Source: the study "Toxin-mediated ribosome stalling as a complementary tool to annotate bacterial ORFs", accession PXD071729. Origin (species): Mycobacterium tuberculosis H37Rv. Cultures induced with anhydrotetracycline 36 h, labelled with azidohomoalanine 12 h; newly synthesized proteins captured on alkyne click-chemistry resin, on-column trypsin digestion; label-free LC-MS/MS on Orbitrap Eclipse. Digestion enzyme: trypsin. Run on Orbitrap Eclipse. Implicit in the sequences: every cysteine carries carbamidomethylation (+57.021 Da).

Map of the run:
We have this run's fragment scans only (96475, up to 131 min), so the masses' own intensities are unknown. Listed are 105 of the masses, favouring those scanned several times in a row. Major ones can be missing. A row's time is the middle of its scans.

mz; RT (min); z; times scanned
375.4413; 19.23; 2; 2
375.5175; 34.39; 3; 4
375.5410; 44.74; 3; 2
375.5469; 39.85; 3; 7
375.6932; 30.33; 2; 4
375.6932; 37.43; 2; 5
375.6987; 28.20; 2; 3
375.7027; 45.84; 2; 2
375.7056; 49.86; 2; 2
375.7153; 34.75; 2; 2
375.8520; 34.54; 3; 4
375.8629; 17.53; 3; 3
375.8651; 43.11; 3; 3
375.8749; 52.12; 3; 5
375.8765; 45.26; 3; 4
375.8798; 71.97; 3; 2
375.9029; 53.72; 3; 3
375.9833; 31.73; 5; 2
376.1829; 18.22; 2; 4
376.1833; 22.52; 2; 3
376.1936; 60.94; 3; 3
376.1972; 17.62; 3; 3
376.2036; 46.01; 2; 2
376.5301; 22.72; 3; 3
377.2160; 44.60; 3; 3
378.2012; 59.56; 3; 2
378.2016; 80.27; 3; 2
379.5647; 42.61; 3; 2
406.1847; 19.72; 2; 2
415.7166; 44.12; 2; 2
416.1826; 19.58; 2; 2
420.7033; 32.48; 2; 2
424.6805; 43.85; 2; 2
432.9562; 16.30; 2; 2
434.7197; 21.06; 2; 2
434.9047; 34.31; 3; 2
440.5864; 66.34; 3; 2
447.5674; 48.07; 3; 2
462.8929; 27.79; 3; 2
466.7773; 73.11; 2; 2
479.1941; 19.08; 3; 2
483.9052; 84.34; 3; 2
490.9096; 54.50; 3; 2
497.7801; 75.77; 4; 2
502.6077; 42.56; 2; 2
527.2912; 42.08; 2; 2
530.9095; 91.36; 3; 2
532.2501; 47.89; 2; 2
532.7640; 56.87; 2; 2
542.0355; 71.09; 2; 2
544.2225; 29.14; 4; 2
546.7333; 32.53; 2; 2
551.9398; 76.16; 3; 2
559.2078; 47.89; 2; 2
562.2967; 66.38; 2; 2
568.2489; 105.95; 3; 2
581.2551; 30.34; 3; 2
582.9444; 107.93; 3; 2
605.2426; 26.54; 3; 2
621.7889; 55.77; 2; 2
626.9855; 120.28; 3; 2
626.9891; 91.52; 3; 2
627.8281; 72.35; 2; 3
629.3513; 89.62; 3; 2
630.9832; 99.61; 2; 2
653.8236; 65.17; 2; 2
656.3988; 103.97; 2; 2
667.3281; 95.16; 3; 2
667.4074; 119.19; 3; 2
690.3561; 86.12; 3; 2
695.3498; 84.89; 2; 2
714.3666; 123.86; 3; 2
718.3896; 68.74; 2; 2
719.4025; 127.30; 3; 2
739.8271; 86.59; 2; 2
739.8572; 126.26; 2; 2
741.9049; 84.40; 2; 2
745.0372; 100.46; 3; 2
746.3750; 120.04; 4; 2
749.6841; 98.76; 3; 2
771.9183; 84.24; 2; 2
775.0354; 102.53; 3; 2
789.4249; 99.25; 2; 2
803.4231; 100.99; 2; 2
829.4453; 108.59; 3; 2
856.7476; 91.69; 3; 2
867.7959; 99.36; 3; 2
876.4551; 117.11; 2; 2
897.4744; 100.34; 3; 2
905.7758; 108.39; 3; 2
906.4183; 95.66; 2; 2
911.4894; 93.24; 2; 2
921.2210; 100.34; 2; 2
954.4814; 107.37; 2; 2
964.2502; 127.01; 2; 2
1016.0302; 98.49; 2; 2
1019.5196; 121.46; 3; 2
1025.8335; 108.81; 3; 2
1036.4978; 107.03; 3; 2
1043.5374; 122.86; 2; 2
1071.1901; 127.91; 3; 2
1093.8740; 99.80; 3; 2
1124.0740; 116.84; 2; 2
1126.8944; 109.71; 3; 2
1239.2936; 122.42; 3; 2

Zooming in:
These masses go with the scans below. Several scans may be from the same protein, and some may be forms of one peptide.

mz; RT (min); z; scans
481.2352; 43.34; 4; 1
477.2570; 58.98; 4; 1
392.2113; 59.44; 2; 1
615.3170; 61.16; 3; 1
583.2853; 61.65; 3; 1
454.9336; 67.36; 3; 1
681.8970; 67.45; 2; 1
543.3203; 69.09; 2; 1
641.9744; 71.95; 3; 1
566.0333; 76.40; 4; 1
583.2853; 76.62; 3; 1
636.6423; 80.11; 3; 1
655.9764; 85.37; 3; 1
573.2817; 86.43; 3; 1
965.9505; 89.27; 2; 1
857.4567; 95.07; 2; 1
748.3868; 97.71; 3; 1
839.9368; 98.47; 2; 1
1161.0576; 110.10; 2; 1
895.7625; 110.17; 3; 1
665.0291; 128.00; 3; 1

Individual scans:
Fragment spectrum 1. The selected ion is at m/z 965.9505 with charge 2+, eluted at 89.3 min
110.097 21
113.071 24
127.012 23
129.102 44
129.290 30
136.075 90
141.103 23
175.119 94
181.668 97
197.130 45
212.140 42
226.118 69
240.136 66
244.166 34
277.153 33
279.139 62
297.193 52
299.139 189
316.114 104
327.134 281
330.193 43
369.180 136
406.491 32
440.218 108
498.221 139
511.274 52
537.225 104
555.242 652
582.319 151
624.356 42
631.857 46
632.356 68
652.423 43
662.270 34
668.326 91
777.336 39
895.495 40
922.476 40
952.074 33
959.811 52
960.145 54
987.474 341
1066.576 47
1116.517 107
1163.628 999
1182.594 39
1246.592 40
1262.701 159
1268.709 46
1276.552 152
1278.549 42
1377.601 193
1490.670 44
Call: no confident match
Part of the spectrum fits: YYLLTCEPLSGEEAER (2+, m/z 965.45): y1+ 175.119, b2+ 327.134, b3+ 440.218, y7+ 777.336, y9+ 987.474, y10+ 1116.517, y11+ 1276.552, y12+ 1377.601, y13+ 1490.670

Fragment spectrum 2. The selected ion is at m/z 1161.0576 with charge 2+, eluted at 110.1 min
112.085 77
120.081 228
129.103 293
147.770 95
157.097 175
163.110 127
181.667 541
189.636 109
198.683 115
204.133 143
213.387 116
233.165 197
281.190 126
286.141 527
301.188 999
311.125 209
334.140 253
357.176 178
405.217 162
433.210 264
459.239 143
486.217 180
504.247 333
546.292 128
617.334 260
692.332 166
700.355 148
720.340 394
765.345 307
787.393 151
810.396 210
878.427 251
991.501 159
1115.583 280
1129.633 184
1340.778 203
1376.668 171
Call: GDLAELTQCFAPDVEQFVPGK, probability 0.90
Protein: Uncharacterized protein Rv0034 (Rv0034, P9WM93)
Annotation:
204.133 y2+
301.188 y3+
1115.583 y10+
286.141 b3+
357.176 b4+
486.217 b5+
700.355 b7+
129.103 y1-H2O+
787.393 y7-NH3+
810.396 b8-H2O+
504.247 int VEQF
120.081 F immonium
Further peaks fit a co-eluting peptide: GVEFIAINTDAQALLMSDADVK (2+, m/z 1161.09): b2+ 157.097, b4+ 433.210, b5+ 546.292, b6+ 617.334, y7+ 765.345, y8+ 878.427, y13+ 1376.668

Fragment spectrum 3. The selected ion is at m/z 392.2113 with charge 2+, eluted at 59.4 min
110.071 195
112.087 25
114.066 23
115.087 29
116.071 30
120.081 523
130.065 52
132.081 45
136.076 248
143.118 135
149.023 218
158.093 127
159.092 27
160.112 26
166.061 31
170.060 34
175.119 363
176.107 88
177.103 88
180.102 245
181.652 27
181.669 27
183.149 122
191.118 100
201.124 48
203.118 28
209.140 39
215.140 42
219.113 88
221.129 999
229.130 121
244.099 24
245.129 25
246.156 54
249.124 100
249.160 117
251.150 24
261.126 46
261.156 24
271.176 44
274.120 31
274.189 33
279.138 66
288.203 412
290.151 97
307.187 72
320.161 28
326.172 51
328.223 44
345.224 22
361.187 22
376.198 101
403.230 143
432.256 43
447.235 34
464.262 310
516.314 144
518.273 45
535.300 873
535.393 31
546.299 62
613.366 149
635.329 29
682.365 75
Call: TFAAFAR, probability 0.99
Protein: Uncharacterized protein Rv0034 (Rv0034, P9WM93)
Annotation:
175.119 y1+
246.156 y2+
464.262 y4+
535.300 y5+
682.365 y6+
249.124 b2+
320.161 b3+
158.093 y1-NH3+
229.130 y2-NH3+
376.198 y3-NH3+
447.235 y4-NH3+
518.273 y5-NH3+
221.129 a2+
191.118 int FA-CO
219.113 int FA
290.151 int FAA
361.187 int AAFA
112.087 R-NH3 immonium
120.081 F immonium

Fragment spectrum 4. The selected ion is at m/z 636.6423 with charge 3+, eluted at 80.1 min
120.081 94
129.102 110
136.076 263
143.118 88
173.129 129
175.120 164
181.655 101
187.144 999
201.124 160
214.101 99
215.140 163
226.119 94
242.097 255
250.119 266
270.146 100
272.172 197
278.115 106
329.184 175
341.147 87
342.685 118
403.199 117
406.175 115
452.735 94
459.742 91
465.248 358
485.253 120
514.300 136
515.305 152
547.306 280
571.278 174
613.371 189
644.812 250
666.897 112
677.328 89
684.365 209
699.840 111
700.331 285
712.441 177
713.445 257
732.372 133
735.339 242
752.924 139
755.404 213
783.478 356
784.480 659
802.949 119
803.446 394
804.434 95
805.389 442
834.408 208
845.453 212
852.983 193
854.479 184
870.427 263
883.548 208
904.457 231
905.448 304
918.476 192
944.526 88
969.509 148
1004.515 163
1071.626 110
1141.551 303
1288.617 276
Call: TINYQFGDVDAHGAMIR, probability 0.99
Protein: ESAT-6-like protein EsxL (esxL, P9WNJ5) (or a close relative)
Annotation:
175.120 y1+
547.306 y5+
684.365 y6+
342.685 y6++
755.404 y7+
870.427 y8+
485.253 y9++
1141.551 y11+
571.278 y11++
1288.617 y12+
644.812 y12++
215.140 b2+
329.184 b3+
699.840 y13-H2O++
700.331 y13-NH3++
187.144 a2+
406.175 int NYQ
120.081 F immonium
136.076 Y immonium

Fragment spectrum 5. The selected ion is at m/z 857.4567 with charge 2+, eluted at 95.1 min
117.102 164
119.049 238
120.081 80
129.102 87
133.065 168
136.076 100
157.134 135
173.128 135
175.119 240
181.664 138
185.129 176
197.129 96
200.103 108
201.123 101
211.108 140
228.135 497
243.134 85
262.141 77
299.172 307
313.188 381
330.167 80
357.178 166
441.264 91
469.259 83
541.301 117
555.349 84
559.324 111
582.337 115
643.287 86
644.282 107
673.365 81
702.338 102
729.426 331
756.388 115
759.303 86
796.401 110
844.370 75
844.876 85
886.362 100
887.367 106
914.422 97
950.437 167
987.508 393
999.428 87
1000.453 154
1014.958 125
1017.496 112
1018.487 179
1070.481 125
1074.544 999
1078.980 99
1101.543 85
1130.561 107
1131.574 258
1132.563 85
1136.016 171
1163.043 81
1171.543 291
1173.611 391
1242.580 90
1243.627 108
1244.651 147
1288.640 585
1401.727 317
Call: LAQLDVSEEGLAALER, probability 0.99
Protein: DNA repair protein RecN (recN, P9WHI7)
Annotation:
175.119 y1+
559.324 y5+
729.426 y7+
987.508 y9+
1074.544 y10+
1173.611 y11+
1288.640 y12+
1401.727 y13+
185.129 b2+
313.188 b3+
541.301 b5+
756.388 y14-H2O++
157.134 a2+
357.178 int QLD

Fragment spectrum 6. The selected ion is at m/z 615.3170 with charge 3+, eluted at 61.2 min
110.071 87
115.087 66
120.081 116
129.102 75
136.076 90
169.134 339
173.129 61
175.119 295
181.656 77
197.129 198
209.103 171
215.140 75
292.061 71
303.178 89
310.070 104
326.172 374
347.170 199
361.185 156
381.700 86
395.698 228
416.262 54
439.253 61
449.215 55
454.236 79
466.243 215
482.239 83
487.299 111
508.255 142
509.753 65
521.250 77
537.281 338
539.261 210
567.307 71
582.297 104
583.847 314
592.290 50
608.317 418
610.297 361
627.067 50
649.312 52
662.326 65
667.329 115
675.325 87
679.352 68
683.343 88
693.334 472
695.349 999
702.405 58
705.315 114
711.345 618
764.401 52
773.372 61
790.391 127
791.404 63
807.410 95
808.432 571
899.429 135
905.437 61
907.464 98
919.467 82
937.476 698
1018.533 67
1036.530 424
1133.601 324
Call: HATTAGATPVELSAAYQR, probability 0.99
Protein: DegV domain-containing protein Rv2417c (Rv2417c, P9WP05)
Annotation:
175.119 y1+
303.178 y2+
466.243 y3+
537.281 y4+
608.317 y5+
695.349 y6+
808.432 y7+
937.476 y8+
1133.601 y10+
567.307 y10++
209.103 b2+
482.239 b5+
539.261 b6+
610.297 b7+
711.345 b8+
907.464 b10+
454.236 b10++
449.215 y3-NH3+
791.404 y7-NH3+
919.467 y8-H2O+
1018.533 y9-H2O+
521.250 b6-H2O+
592.290 b7-H2O+
693.334 b8-H2O+
347.170 b8-H2O++
790.391 b9-H2O+
395.698 b9-H2O++
509.753 b11-H2O++
582.297 a7+
169.134 int PV-CO
197.129 int PV
326.172 int PVE
439.253 int PVEL
110.071 H immonium
136.076 Y immonium

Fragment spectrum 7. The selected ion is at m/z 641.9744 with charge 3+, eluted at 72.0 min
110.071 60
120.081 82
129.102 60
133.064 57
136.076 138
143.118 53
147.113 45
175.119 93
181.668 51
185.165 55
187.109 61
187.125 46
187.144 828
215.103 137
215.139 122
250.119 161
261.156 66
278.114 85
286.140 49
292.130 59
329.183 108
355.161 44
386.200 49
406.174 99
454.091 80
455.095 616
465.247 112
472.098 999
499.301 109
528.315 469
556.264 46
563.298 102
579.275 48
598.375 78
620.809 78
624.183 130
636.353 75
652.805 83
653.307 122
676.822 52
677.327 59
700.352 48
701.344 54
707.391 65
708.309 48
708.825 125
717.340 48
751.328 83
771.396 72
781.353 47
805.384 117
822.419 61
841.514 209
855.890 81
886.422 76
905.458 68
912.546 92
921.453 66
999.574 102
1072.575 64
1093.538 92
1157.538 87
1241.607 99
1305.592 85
Compared with scan 4, the neutral mass is about 16.00 Da heavier. Shared peaks include that scan's b2+, b3+ and y1+. Moved by the same mass: that scan's y5+ to 563.298, y6+ to 700.352, y7+ to 771.396, y8+ to 886.422, y11+ to 1157.538.
Call: TINYQFGDVDAHGAM[+15.9949]IR, probability 0.99
Protein: ESAT-6-like protein EsxL (esxL, P9WNJ5) (or a close relative)
Annotation:
175.119 y1+
563.298 y5+
700.352 y6+
771.396 y7+
386.200 y7++
886.422 y8+
1157.538 y11+
579.275 y11++
652.805 y12++
215.139 b2+
329.183 b3+
499.301 y5-CH4SO+
707.391 y7-CH4SO+
822.419 y8-CH4SO+
1093.538 y11-CH4SO+
620.809 y12-CH4SO++
187.144 a2+
286.140 int VDA
406.174 int NYQ
110.071 H immonium
120.081 F immonium
136.076 Y immonium
653.307 y12++ M+1
Further peaks fit a co-eluting peptide: HVEVPDQVVAVGDDAM[+15.9949]VK (3+, m/z 641.99): y1+ 147.113, b4+ 465.247, b6+ 677.327, y7+ 751.328, b7+ 805.384

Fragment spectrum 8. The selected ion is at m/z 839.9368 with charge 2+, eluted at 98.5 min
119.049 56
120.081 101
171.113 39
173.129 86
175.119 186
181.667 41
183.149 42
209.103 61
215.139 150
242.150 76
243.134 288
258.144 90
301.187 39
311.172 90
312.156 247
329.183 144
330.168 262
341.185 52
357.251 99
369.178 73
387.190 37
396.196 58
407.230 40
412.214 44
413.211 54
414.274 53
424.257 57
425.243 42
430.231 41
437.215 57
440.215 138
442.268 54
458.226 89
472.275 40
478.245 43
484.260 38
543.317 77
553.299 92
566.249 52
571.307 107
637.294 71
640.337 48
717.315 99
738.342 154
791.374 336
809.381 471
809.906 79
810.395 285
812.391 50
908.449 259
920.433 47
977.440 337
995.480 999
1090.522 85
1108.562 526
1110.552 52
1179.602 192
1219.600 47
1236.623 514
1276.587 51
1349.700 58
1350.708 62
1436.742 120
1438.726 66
Call: IESLGAISVATAEFDR, probability 0.99
Protein: DNA repair protein RecN (recN, P9WHI7)
Annotation:
175.119 y1+
437.215 y3+
637.294 y5+
738.342 y6+
809.381 y7+
908.449 y8+
995.480 y9+
1108.562 y10+
1179.602 y11+
1236.623 y12+
1349.700 y13+
1436.742 y14+
243.134 b2+
330.168 b3+
571.307 b6+
791.374 y7-H2O+
1219.600 y12-NH3+
312.156 b3-H2O+
425.243 b4-H2O+
553.299 b6-H2O+
215.139 a2+
543.317 a6+
171.113 int LG
242.150 int LGA
258.144 int SLG
329.183 int SLGA
387.190 int ESLG
120.081 F immonium
1350.708 y13+ M+1
Further peaks fit a co-eluting peptide: IASPDGVAFASIDGELGEPSEMTAR (3+, m/z 840.74): y4+ 478.245, y9+ 977.440, y10+ 1090.522, y12+ 1276.587

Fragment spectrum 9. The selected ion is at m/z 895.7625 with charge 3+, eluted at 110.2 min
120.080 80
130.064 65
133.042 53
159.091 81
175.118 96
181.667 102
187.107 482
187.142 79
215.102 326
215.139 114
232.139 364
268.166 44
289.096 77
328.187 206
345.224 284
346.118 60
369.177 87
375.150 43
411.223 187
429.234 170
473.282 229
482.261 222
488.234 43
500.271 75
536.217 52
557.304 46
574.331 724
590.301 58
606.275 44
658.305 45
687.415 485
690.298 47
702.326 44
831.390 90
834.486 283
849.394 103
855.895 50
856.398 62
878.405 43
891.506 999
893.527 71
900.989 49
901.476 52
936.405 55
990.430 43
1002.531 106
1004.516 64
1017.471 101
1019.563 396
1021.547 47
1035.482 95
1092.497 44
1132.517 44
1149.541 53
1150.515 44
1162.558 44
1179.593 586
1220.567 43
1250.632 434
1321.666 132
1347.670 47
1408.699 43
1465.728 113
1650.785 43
Call: DVLTASDFWGGAGSAACQGFITQLGR, probability 0.99
Protein: ESAT-6-like protein EsxL (esxL, P9WNJ5) (or a close relative)
Annotation:
175.118 y1+
232.139 y2+
345.224 y3+
473.282 y4+
574.331 y5+
687.415 y6+
834.486 y7+
891.506 y8+
1019.563 y9+
1179.593 y10+
590.301 y10++
1250.632 y11+
1321.666 y12+
1408.699 y13+
1465.728 y14+
1650.785 y17+
215.102 b2+
328.187 b3+
429.234 b4+
500.271 b5+
702.326 b7+
849.394 b8+
1035.482 b9+
1092.497 b10+
1220.567 b12+
557.304 y5-NH3+
1002.531 y9-NH3+
1162.558 y10-NH3+
411.223 b4-H2O+
482.261 b5-H2O+
831.390 b8-H2O+
1017.471 b9-H2O+
187.107 a2+
187.142 int LT-CO
215.139 int LT
289.096 int CQ
346.118 int CQG
375.150 int TASD
536.217 int SDFW
120.080 F immonium
133.042 C(cam) immonium
159.091 W immonium

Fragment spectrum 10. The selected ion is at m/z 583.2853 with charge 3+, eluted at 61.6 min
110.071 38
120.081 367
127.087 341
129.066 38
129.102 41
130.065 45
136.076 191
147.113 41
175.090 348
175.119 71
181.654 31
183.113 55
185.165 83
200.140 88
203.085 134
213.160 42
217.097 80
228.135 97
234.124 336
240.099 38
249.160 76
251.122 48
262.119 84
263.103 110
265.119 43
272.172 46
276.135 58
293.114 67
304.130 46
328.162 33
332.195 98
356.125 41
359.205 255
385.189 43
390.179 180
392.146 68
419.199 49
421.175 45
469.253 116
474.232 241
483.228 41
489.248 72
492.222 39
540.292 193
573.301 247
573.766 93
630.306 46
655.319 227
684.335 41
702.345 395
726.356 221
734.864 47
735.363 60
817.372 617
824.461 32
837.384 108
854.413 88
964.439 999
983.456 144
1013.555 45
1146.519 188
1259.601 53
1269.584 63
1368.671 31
Call: NFQVIYEQAN[+0.9840]AHGQK, probability 0.99
Protein: ESAT-6-like protein EsxL (esxL, P9WNJ5) (or a close relative)
Annotation:
147.113 y1+
332.195 y3+
469.253 y4+
540.292 y5+
655.319 y6+
328.162 y6++
726.356 y7+
854.413 y8+
983.456 y9+
1146.519 y10+
573.766 y10++
1259.601 y11+
630.306 y11++
262.119 b2+
390.179 b3+
489.248 b4+
129.102 y1-H2O+
837.384 y8-NH3+
419.199 y8-NH3++
483.228 y9-H2O++
734.864 y13-H2O++
735.363 y13-NH3++
234.124 a2+
421.175 int YEQ
110.071 H immonium
120.081 F immonium
136.076 Y immonium

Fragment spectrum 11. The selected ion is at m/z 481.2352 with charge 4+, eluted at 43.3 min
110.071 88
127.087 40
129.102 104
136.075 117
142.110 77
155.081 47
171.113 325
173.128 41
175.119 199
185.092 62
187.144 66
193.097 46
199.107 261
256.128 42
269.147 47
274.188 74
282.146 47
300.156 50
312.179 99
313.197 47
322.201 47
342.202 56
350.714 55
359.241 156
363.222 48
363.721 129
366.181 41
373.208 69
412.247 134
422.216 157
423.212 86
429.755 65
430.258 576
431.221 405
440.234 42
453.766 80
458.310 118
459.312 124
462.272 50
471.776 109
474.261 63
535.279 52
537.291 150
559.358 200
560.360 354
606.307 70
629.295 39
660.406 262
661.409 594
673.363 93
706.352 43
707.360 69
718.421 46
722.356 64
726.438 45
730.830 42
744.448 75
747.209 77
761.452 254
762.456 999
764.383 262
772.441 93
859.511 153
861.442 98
Call: KGYLELDEHDGQPQHR, probability 0.90
Protein: Probable redox regulatory protein Rv0495c (Rv0495c, P9WKU5)
Annotation:
175.119 y1+
312.179 y2+
440.234 y3+
537.291 y4+
269.147 y4++
722.356 y6+
730.830 y12++
462.272 b4+
629.295 b11++
423.212 y3-NH3+
110.071 H immonium
136.075 Y immonium
Further peaks fit a co-eluting peptide: TPTTTVAIR (2+, m/z 480.28): b2+ 199.107, b3+ 300.156, y3+ 359.241, y4+ 458.310, y5+ 559.358, y6+ 660.406, y7+ 761.452

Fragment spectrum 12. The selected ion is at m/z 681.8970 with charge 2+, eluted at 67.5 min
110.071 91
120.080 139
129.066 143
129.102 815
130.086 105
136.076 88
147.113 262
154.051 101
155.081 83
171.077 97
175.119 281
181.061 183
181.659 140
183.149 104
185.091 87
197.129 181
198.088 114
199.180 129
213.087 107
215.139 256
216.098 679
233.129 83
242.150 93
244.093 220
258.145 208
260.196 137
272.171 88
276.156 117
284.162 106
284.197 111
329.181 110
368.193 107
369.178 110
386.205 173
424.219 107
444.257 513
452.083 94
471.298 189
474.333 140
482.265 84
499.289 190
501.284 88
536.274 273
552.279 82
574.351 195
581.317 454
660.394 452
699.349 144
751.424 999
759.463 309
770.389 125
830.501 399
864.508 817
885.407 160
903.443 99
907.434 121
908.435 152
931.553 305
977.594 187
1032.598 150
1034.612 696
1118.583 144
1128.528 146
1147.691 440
Call: SQLGLIAVHPATR, probability 0.99
Protein: Probable redox regulatory protein Rv0495c (Rv0495c, P9WKU5)
Annotation:
175.119 y1+
444.257 y4+
581.317 y5+
751.424 y7+
864.508 y8+
977.594 y9+
1034.612 y10+
1147.691 y11+
574.351 y11++
216.098 b2+
329.181 b3+
386.205 b4+
499.289 b5+
198.088 b2-H2O+
368.193 b4-H2O+
369.178 b4-NH3+
482.265 b5-NH3+
242.150 int QL
284.197 int LGL
110.071 H immonium
Further peaks fit a co-eluting peptide: AGDSTTAVGETLLK (2+, m/z 681.86): b2+ 129.066, y1+ 147.113, b3+ 244.093, y2+ 260.196, y4+ 474.333, y6+ 660.394, y7+ 759.463, y8+ 830.501, y9+ 931.553, y10+ 1032.598

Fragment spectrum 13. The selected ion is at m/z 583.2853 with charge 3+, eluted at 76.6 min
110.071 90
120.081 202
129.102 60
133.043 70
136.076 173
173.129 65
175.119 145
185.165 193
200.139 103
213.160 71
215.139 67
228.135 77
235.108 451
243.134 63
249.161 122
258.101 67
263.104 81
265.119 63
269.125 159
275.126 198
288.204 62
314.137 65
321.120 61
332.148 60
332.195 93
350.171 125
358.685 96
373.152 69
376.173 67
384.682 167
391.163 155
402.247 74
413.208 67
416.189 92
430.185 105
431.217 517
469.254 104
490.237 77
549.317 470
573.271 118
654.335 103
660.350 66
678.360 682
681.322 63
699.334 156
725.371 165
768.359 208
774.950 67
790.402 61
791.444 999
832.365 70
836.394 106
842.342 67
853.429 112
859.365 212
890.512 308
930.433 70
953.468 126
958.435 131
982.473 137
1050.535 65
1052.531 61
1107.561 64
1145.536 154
Call: N[+0.9840]FQVIYEQANAHGQK, probability 0.98
Protein: ESAT-6-like protein EsxL (esxL, P9WNJ5) (or a close relative)
Annotation:
332.195 y3+
469.254 y4+
654.335 y6+
725.371 y7+
853.429 y8+
982.473 y9+
1145.536 y10+
573.271 y10++
263.104 b2+
391.163 b3+
490.237 b4+
129.102 y1-H2O+
373.152 b3-H2O+
235.108 a2+
110.071 H immonium
120.081 F immonium
136.076 Y immonium

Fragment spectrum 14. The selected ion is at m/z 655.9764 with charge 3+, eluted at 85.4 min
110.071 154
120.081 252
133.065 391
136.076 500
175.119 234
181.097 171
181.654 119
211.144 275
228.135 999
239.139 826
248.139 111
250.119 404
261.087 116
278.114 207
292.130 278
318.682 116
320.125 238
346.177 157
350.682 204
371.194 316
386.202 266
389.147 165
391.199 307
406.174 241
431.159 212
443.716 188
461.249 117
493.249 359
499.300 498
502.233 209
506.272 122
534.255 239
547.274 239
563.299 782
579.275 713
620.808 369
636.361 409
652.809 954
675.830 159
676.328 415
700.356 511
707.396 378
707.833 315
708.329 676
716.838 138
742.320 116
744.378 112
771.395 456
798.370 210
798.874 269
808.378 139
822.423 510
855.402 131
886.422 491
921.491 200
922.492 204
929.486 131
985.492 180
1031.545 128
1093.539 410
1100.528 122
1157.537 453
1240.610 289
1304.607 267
Relative to scan 7, this peptide measures about 42.01 Da heavier. Shared peaks include scan 7's y5+, y6+, y7+, y7++, y8+, y11+, y11++ and y12++. Moved by the same mass: scan 7's b3+ to 371.194.
Call: [+42.0106]-TINYQFGDVDAHGAM[+15.9949]IR, probability 0.99
Protein: ESAT-6-like protein EsxL (esxL, P9WNJ5) (or a close relative)
Annotation:
175.119 y1+
506.272 y4+
563.299 y5+
700.356 y6+
350.682 y6++
771.395 y7+
386.202 y7++
886.422 y8+
443.716 y8++
985.492 y9+
493.249 y9++
1100.528 y10+
1157.537 y11+
579.275 y11++
1304.607 y12+
652.809 y12++
716.838 y13++
798.370 y14++
371.194 b3+
534.255 b4+
499.300 y5-CH4SO+
636.361 y6-CH4SO+
318.682 y6-CH4SO++
707.396 y7-CH4SO+
822.423 y8-CH4SO+
921.491 y9-CH4SO+
461.249 y9-CH4SO++
1093.539 y11-CH4SO+
547.274 y11-CH4SO++
1240.610 y12-CH4SO+
620.808 y12-CH4SO++
707.833 y13-H2O++
708.329 y13-NH3++
239.139 b2-H2O+
228.135 int IN
250.119 int NY-CO
278.114 int NY
292.130 int YQ
320.125 int FGD
391.199 int INY
406.174 int NYQ
110.071 H immonium
120.081 F immonium
136.076 Y immonium
798.874 y14++ M+1
922.492 y9-CH4SO+ M+1

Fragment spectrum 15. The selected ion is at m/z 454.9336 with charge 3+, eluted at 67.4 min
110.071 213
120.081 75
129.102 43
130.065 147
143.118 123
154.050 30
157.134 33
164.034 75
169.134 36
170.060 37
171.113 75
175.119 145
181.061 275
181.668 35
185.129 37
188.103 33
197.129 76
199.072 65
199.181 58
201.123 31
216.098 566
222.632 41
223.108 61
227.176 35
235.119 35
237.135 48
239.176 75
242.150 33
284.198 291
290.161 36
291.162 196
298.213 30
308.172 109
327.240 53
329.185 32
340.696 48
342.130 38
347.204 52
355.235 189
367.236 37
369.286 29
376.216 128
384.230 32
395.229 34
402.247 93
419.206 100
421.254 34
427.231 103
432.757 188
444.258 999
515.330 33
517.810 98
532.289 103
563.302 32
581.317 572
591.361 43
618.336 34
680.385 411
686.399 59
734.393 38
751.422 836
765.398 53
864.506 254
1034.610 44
Same neutral mass as scan 12, at another charge and at about the same time. Recurring here: scan 12's b2+, b3+, y1+, y4+, y5+, y7+, y8+ and y10+.
Call: SQLGLIAVHPATR, probability 0.99
Protein: Probable redox regulatory protein Rv0495c (Rv0495c, P9WKU5)
Annotation:
175.119 y1+
347.204 y3+
444.258 y4+
222.632 y4++
581.317 y5+
291.162 y5++
680.385 y6+
340.696 y6++
751.422 y7+
376.216 y7++
864.506 y8+
432.757 y8++
1034.610 y10+
517.810 y10++
216.098 b2+
329.185 b3+
427.231 y4-NH3+
563.302 y5-H2O+
734.393 y7-NH3+
199.072 b2-NH3+
188.103 a2+
143.118 int LG-CO
157.134 int IA-CO
171.113 int LG
185.129 int IA
199.181 int LI-CO
227.176 int LI
235.119 int HP
237.135 int VH
242.150 int QL
284.198 int LGL
298.213 int LIA
308.172 int AVH
355.235 int GLIA
421.254 int IAVH
110.071 H immonium

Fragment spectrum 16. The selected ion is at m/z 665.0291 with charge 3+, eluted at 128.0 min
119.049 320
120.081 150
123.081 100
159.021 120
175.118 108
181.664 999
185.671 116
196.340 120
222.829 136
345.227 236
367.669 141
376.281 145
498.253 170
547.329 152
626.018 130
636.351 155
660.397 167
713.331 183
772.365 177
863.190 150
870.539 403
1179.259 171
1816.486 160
Call: not identified

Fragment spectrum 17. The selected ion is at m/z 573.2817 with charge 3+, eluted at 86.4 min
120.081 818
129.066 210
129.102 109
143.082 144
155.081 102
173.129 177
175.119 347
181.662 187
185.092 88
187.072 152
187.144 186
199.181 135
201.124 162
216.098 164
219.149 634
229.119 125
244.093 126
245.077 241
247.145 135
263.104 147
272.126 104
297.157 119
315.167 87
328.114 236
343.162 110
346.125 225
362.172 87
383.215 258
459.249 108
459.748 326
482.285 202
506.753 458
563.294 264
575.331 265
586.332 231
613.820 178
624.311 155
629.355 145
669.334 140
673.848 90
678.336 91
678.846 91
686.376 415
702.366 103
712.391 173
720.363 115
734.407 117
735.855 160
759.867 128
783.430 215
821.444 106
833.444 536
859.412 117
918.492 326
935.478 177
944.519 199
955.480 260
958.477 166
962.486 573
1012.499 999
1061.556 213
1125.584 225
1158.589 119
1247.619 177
Call: AGADGVDAVEFGFVAHR, probability 0.99
Protein: DNA repair protein RecN (recN, P9WHI7)
Annotation:
175.119 y1+
383.215 y3+
482.285 y4+
629.355 y5+
686.376 y6+
833.444 y7+
962.486 y8+
1061.556 y9+
1247.619 y11+
624.311 y11++
673.848 y12++
702.366 y13++
759.867 y14++
129.066 b2+
244.093 int GAD
272.126 int DGV
343.162 int ADGV
120.081 F immonium
Further peaks fit a co-eluting peptide: VFDETIGGDAHTWLR (3+, m/z 572.95): b2+ 247.145, b3+ 362.172, y4+ 575.331, y5+ 712.391, y6+ 783.430, y8+ 955.480, y9+ 1012.499, y10+ 1125.584

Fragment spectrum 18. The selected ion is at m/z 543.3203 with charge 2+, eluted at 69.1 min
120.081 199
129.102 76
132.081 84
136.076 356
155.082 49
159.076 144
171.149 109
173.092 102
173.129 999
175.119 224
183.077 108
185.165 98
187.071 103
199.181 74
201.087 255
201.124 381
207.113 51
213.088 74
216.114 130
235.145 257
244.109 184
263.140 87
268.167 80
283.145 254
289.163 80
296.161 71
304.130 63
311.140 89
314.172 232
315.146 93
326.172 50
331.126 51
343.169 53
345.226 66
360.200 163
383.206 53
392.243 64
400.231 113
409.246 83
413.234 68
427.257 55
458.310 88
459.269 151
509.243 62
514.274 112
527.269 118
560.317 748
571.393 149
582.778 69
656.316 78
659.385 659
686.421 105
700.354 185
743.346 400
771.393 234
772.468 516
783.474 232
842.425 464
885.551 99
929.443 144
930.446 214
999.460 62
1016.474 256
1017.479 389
Call: EAILVTVAGGR, probability 0.99
Protein: Uncharacterized protein Rv0034 (Rv0034, P9WM93)
Annotation:
175.119 y1+
289.163 y3+
360.200 y4+
459.269 y5+
560.317 y6+
659.385 y7+
772.468 y8+
885.551 y9+
201.087 b2+
314.172 b3+
427.257 b4+
183.077 b2-H2O+
296.161 b3-H2O+
409.246 b4-H2O+
173.092 a2+
Further peaks fit a co-eluting peptide: GWAAWNPQR (2+, m/z 543.27): b2+ 244.109, b3+ 315.146, y3+ 400.231, y4+ 514.274, y5+ 700.354, y6+ 771.393, y7+ 842.425

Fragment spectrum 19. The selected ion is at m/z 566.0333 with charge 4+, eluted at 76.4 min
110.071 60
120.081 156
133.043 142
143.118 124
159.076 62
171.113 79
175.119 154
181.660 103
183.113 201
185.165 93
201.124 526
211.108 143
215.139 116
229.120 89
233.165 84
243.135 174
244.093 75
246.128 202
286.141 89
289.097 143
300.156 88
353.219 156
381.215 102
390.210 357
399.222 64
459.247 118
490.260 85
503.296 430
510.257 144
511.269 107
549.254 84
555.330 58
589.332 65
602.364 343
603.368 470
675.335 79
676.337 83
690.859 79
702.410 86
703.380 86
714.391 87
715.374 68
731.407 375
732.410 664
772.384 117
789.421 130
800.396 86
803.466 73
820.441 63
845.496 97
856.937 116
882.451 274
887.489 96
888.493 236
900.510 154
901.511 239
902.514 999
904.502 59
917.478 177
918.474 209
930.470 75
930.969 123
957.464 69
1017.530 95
Call: GACIFLNRPGFAGGAGCALHSK, probability 0.90
Protein: Probable redox regulatory protein Rv0495c (Rv0495c, P9WKU5)
Annotation:
555.330 y5+
772.384 y7+
957.464 y10+
800.396 y16++
856.937 y17++
930.470 y18++
289.097 b3+
549.254 b5+
110.071 H immonium
120.081 F immonium
133.043 C(cam) immonium
930.969 y18++ M+1
Further peaks fit a co-eluting peptide: EVGLEVLGSAR (2+, m/z 565.31): y1+ 175.119, b2+ 229.120, b3+ 286.141, y4+ 390.210, y5+ 503.296, y6+ 602.364, y7+ 731.407, y9+ 901.511

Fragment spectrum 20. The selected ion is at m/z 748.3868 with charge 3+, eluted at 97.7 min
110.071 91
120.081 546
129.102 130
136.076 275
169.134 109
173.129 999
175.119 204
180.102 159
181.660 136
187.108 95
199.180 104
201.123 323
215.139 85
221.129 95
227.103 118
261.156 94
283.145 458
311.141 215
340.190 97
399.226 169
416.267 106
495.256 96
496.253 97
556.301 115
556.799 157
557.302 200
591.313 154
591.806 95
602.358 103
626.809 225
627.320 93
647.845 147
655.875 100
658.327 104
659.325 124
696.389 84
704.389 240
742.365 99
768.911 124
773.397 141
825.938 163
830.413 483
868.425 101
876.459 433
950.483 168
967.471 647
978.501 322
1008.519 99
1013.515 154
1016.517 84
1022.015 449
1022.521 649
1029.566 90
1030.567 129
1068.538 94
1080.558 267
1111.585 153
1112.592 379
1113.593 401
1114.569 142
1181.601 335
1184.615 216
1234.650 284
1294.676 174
Call: SLSGFTNELLTLHGQNDQLR, probability 0.99
Protein: DNA repair protein RecN (recN, P9WHI7)
Annotation:
175.119 y1+
416.267 y3+
773.397 y6+
830.413 y7+
967.471 y8+
1080.558 y9+
1181.601 y10+
591.313 y10++
1294.676 y11+
647.845 y11++
704.389 y12++
768.911 y13++
825.938 y14++
876.459 y15++
978.501 y17++
1022.015 y18++
201.123 b2+
627.320 y5-H2O+
1013.515 y18-NH3++
173.129 a2+
215.139 int LT
110.071 H immonium
120.081 F immonium
1022.521 y18++ M+1

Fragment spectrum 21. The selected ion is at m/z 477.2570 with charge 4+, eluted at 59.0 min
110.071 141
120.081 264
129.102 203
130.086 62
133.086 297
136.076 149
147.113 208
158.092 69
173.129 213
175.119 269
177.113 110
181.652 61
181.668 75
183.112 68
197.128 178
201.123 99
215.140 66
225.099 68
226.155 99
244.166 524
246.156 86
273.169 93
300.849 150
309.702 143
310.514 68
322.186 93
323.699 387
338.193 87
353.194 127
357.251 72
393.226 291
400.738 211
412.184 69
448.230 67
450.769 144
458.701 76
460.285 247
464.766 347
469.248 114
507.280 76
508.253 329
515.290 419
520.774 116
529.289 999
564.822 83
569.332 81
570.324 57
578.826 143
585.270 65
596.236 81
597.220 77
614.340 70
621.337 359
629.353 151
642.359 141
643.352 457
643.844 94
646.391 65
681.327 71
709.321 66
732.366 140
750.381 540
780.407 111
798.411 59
Call: RRPVHPGQEVELDFAR, probability 0.99
Protein: Probable redox regulatory protein Rv0495c (Rv0495c, P9WKU5)
Annotation:
175.119 y1+
246.156 y2+
393.226 y3+
508.253 y4+
621.337 y5+
750.381 y6+
646.391 b5+
323.699 b5++
400.738 b7++
464.766 b8++
529.289 b9++
353.194 b9+++
578.826 b10++
158.092 y1-NH3+
732.366 y6-H2O+
520.774 b9-NH3++
197.128 int PV
412.184 int PGQE
110.071 H immonium
120.081 F immonium

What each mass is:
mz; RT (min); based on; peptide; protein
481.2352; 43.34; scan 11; KGYLELDEHDGQPQHR; Rv0495c
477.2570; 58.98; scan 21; RRPVHPGQEVELDFAR; Rv0495c
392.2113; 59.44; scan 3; TFAAFAR; Rv0034
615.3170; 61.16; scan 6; HATTAGATPVELSAAYQR; Rv2417c
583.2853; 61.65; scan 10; NFQVIYEQAN[+0.9840]AHGQK; esxL (or a close relative)
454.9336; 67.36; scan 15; SQLGLIAVHPATR; Rv0495c
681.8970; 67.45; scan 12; SQLGLIAVHPATR; Rv0495c
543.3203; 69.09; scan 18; EAILVTVAGGR; Rv0034
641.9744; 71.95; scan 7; TINYQFGDVDAHGAM[+15.9949]IR; esxL (or a close relative)
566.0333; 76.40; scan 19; GACIFLNRPGFAGGAGCALHSK; Rv0495c
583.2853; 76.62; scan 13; N[+0.9840]FQVIYEQANAHGQK; esxL (or a close relative)
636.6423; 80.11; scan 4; TINYQFGDVDAHGAMIR; esxL (or a close relative)
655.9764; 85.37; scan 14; [+42.0106]-TINYQFGDVDAHGAM[+15.9949]IR; esxL (or a close relative)
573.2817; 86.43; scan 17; AGADGVDAVEFGFVAHR; recN
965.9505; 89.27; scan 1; unassigned; -
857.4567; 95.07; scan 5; LAQLDVSEEGLAALER; recN
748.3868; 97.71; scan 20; SLSGFTNELLTLHGQNDQLR; recN
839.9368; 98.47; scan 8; IESLGAISVATAEFDR; recN
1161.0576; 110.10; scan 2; GDLAELTQCFAPDVEQFVPGK; Rv0034
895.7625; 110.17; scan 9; DVLTASDFWGGAGSAACQGFITQLGR; esxL (or a close relative)
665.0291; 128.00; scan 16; unassigned; -

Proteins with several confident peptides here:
- Scans 2, 3 and 18: 3 peptides of Uncharacterized protein Rv0034 (Rv0034, P9WM93). These scans cover residues 13-40 and 102-112 of its 131 residues.
- Scans 4, 7, 9, 10, 13 and 14: 3 peptides of ESAT-6-like protein EsxL (esxL, P9WNJ5). These scans cover residues 2-18 and 34-74 of its 94 residues. Each could also come from a close relative.
- Scans 5, 8, 17 and 20: 4 peptides of DNA repair protein RecN (recN, P9WHI7). These scans cover residues 7-22, 123-142, 343-358 and 430-446 of its 587 residues.
- Scans 11, 12, 15, 19 and 21: 4 peptides of Probable redox regulatory protein Rv0495c (Rv0495c, P9WKU5). These scans cover residues 38-53, 138-153, 159-180 and 281-293 of its 296 residues.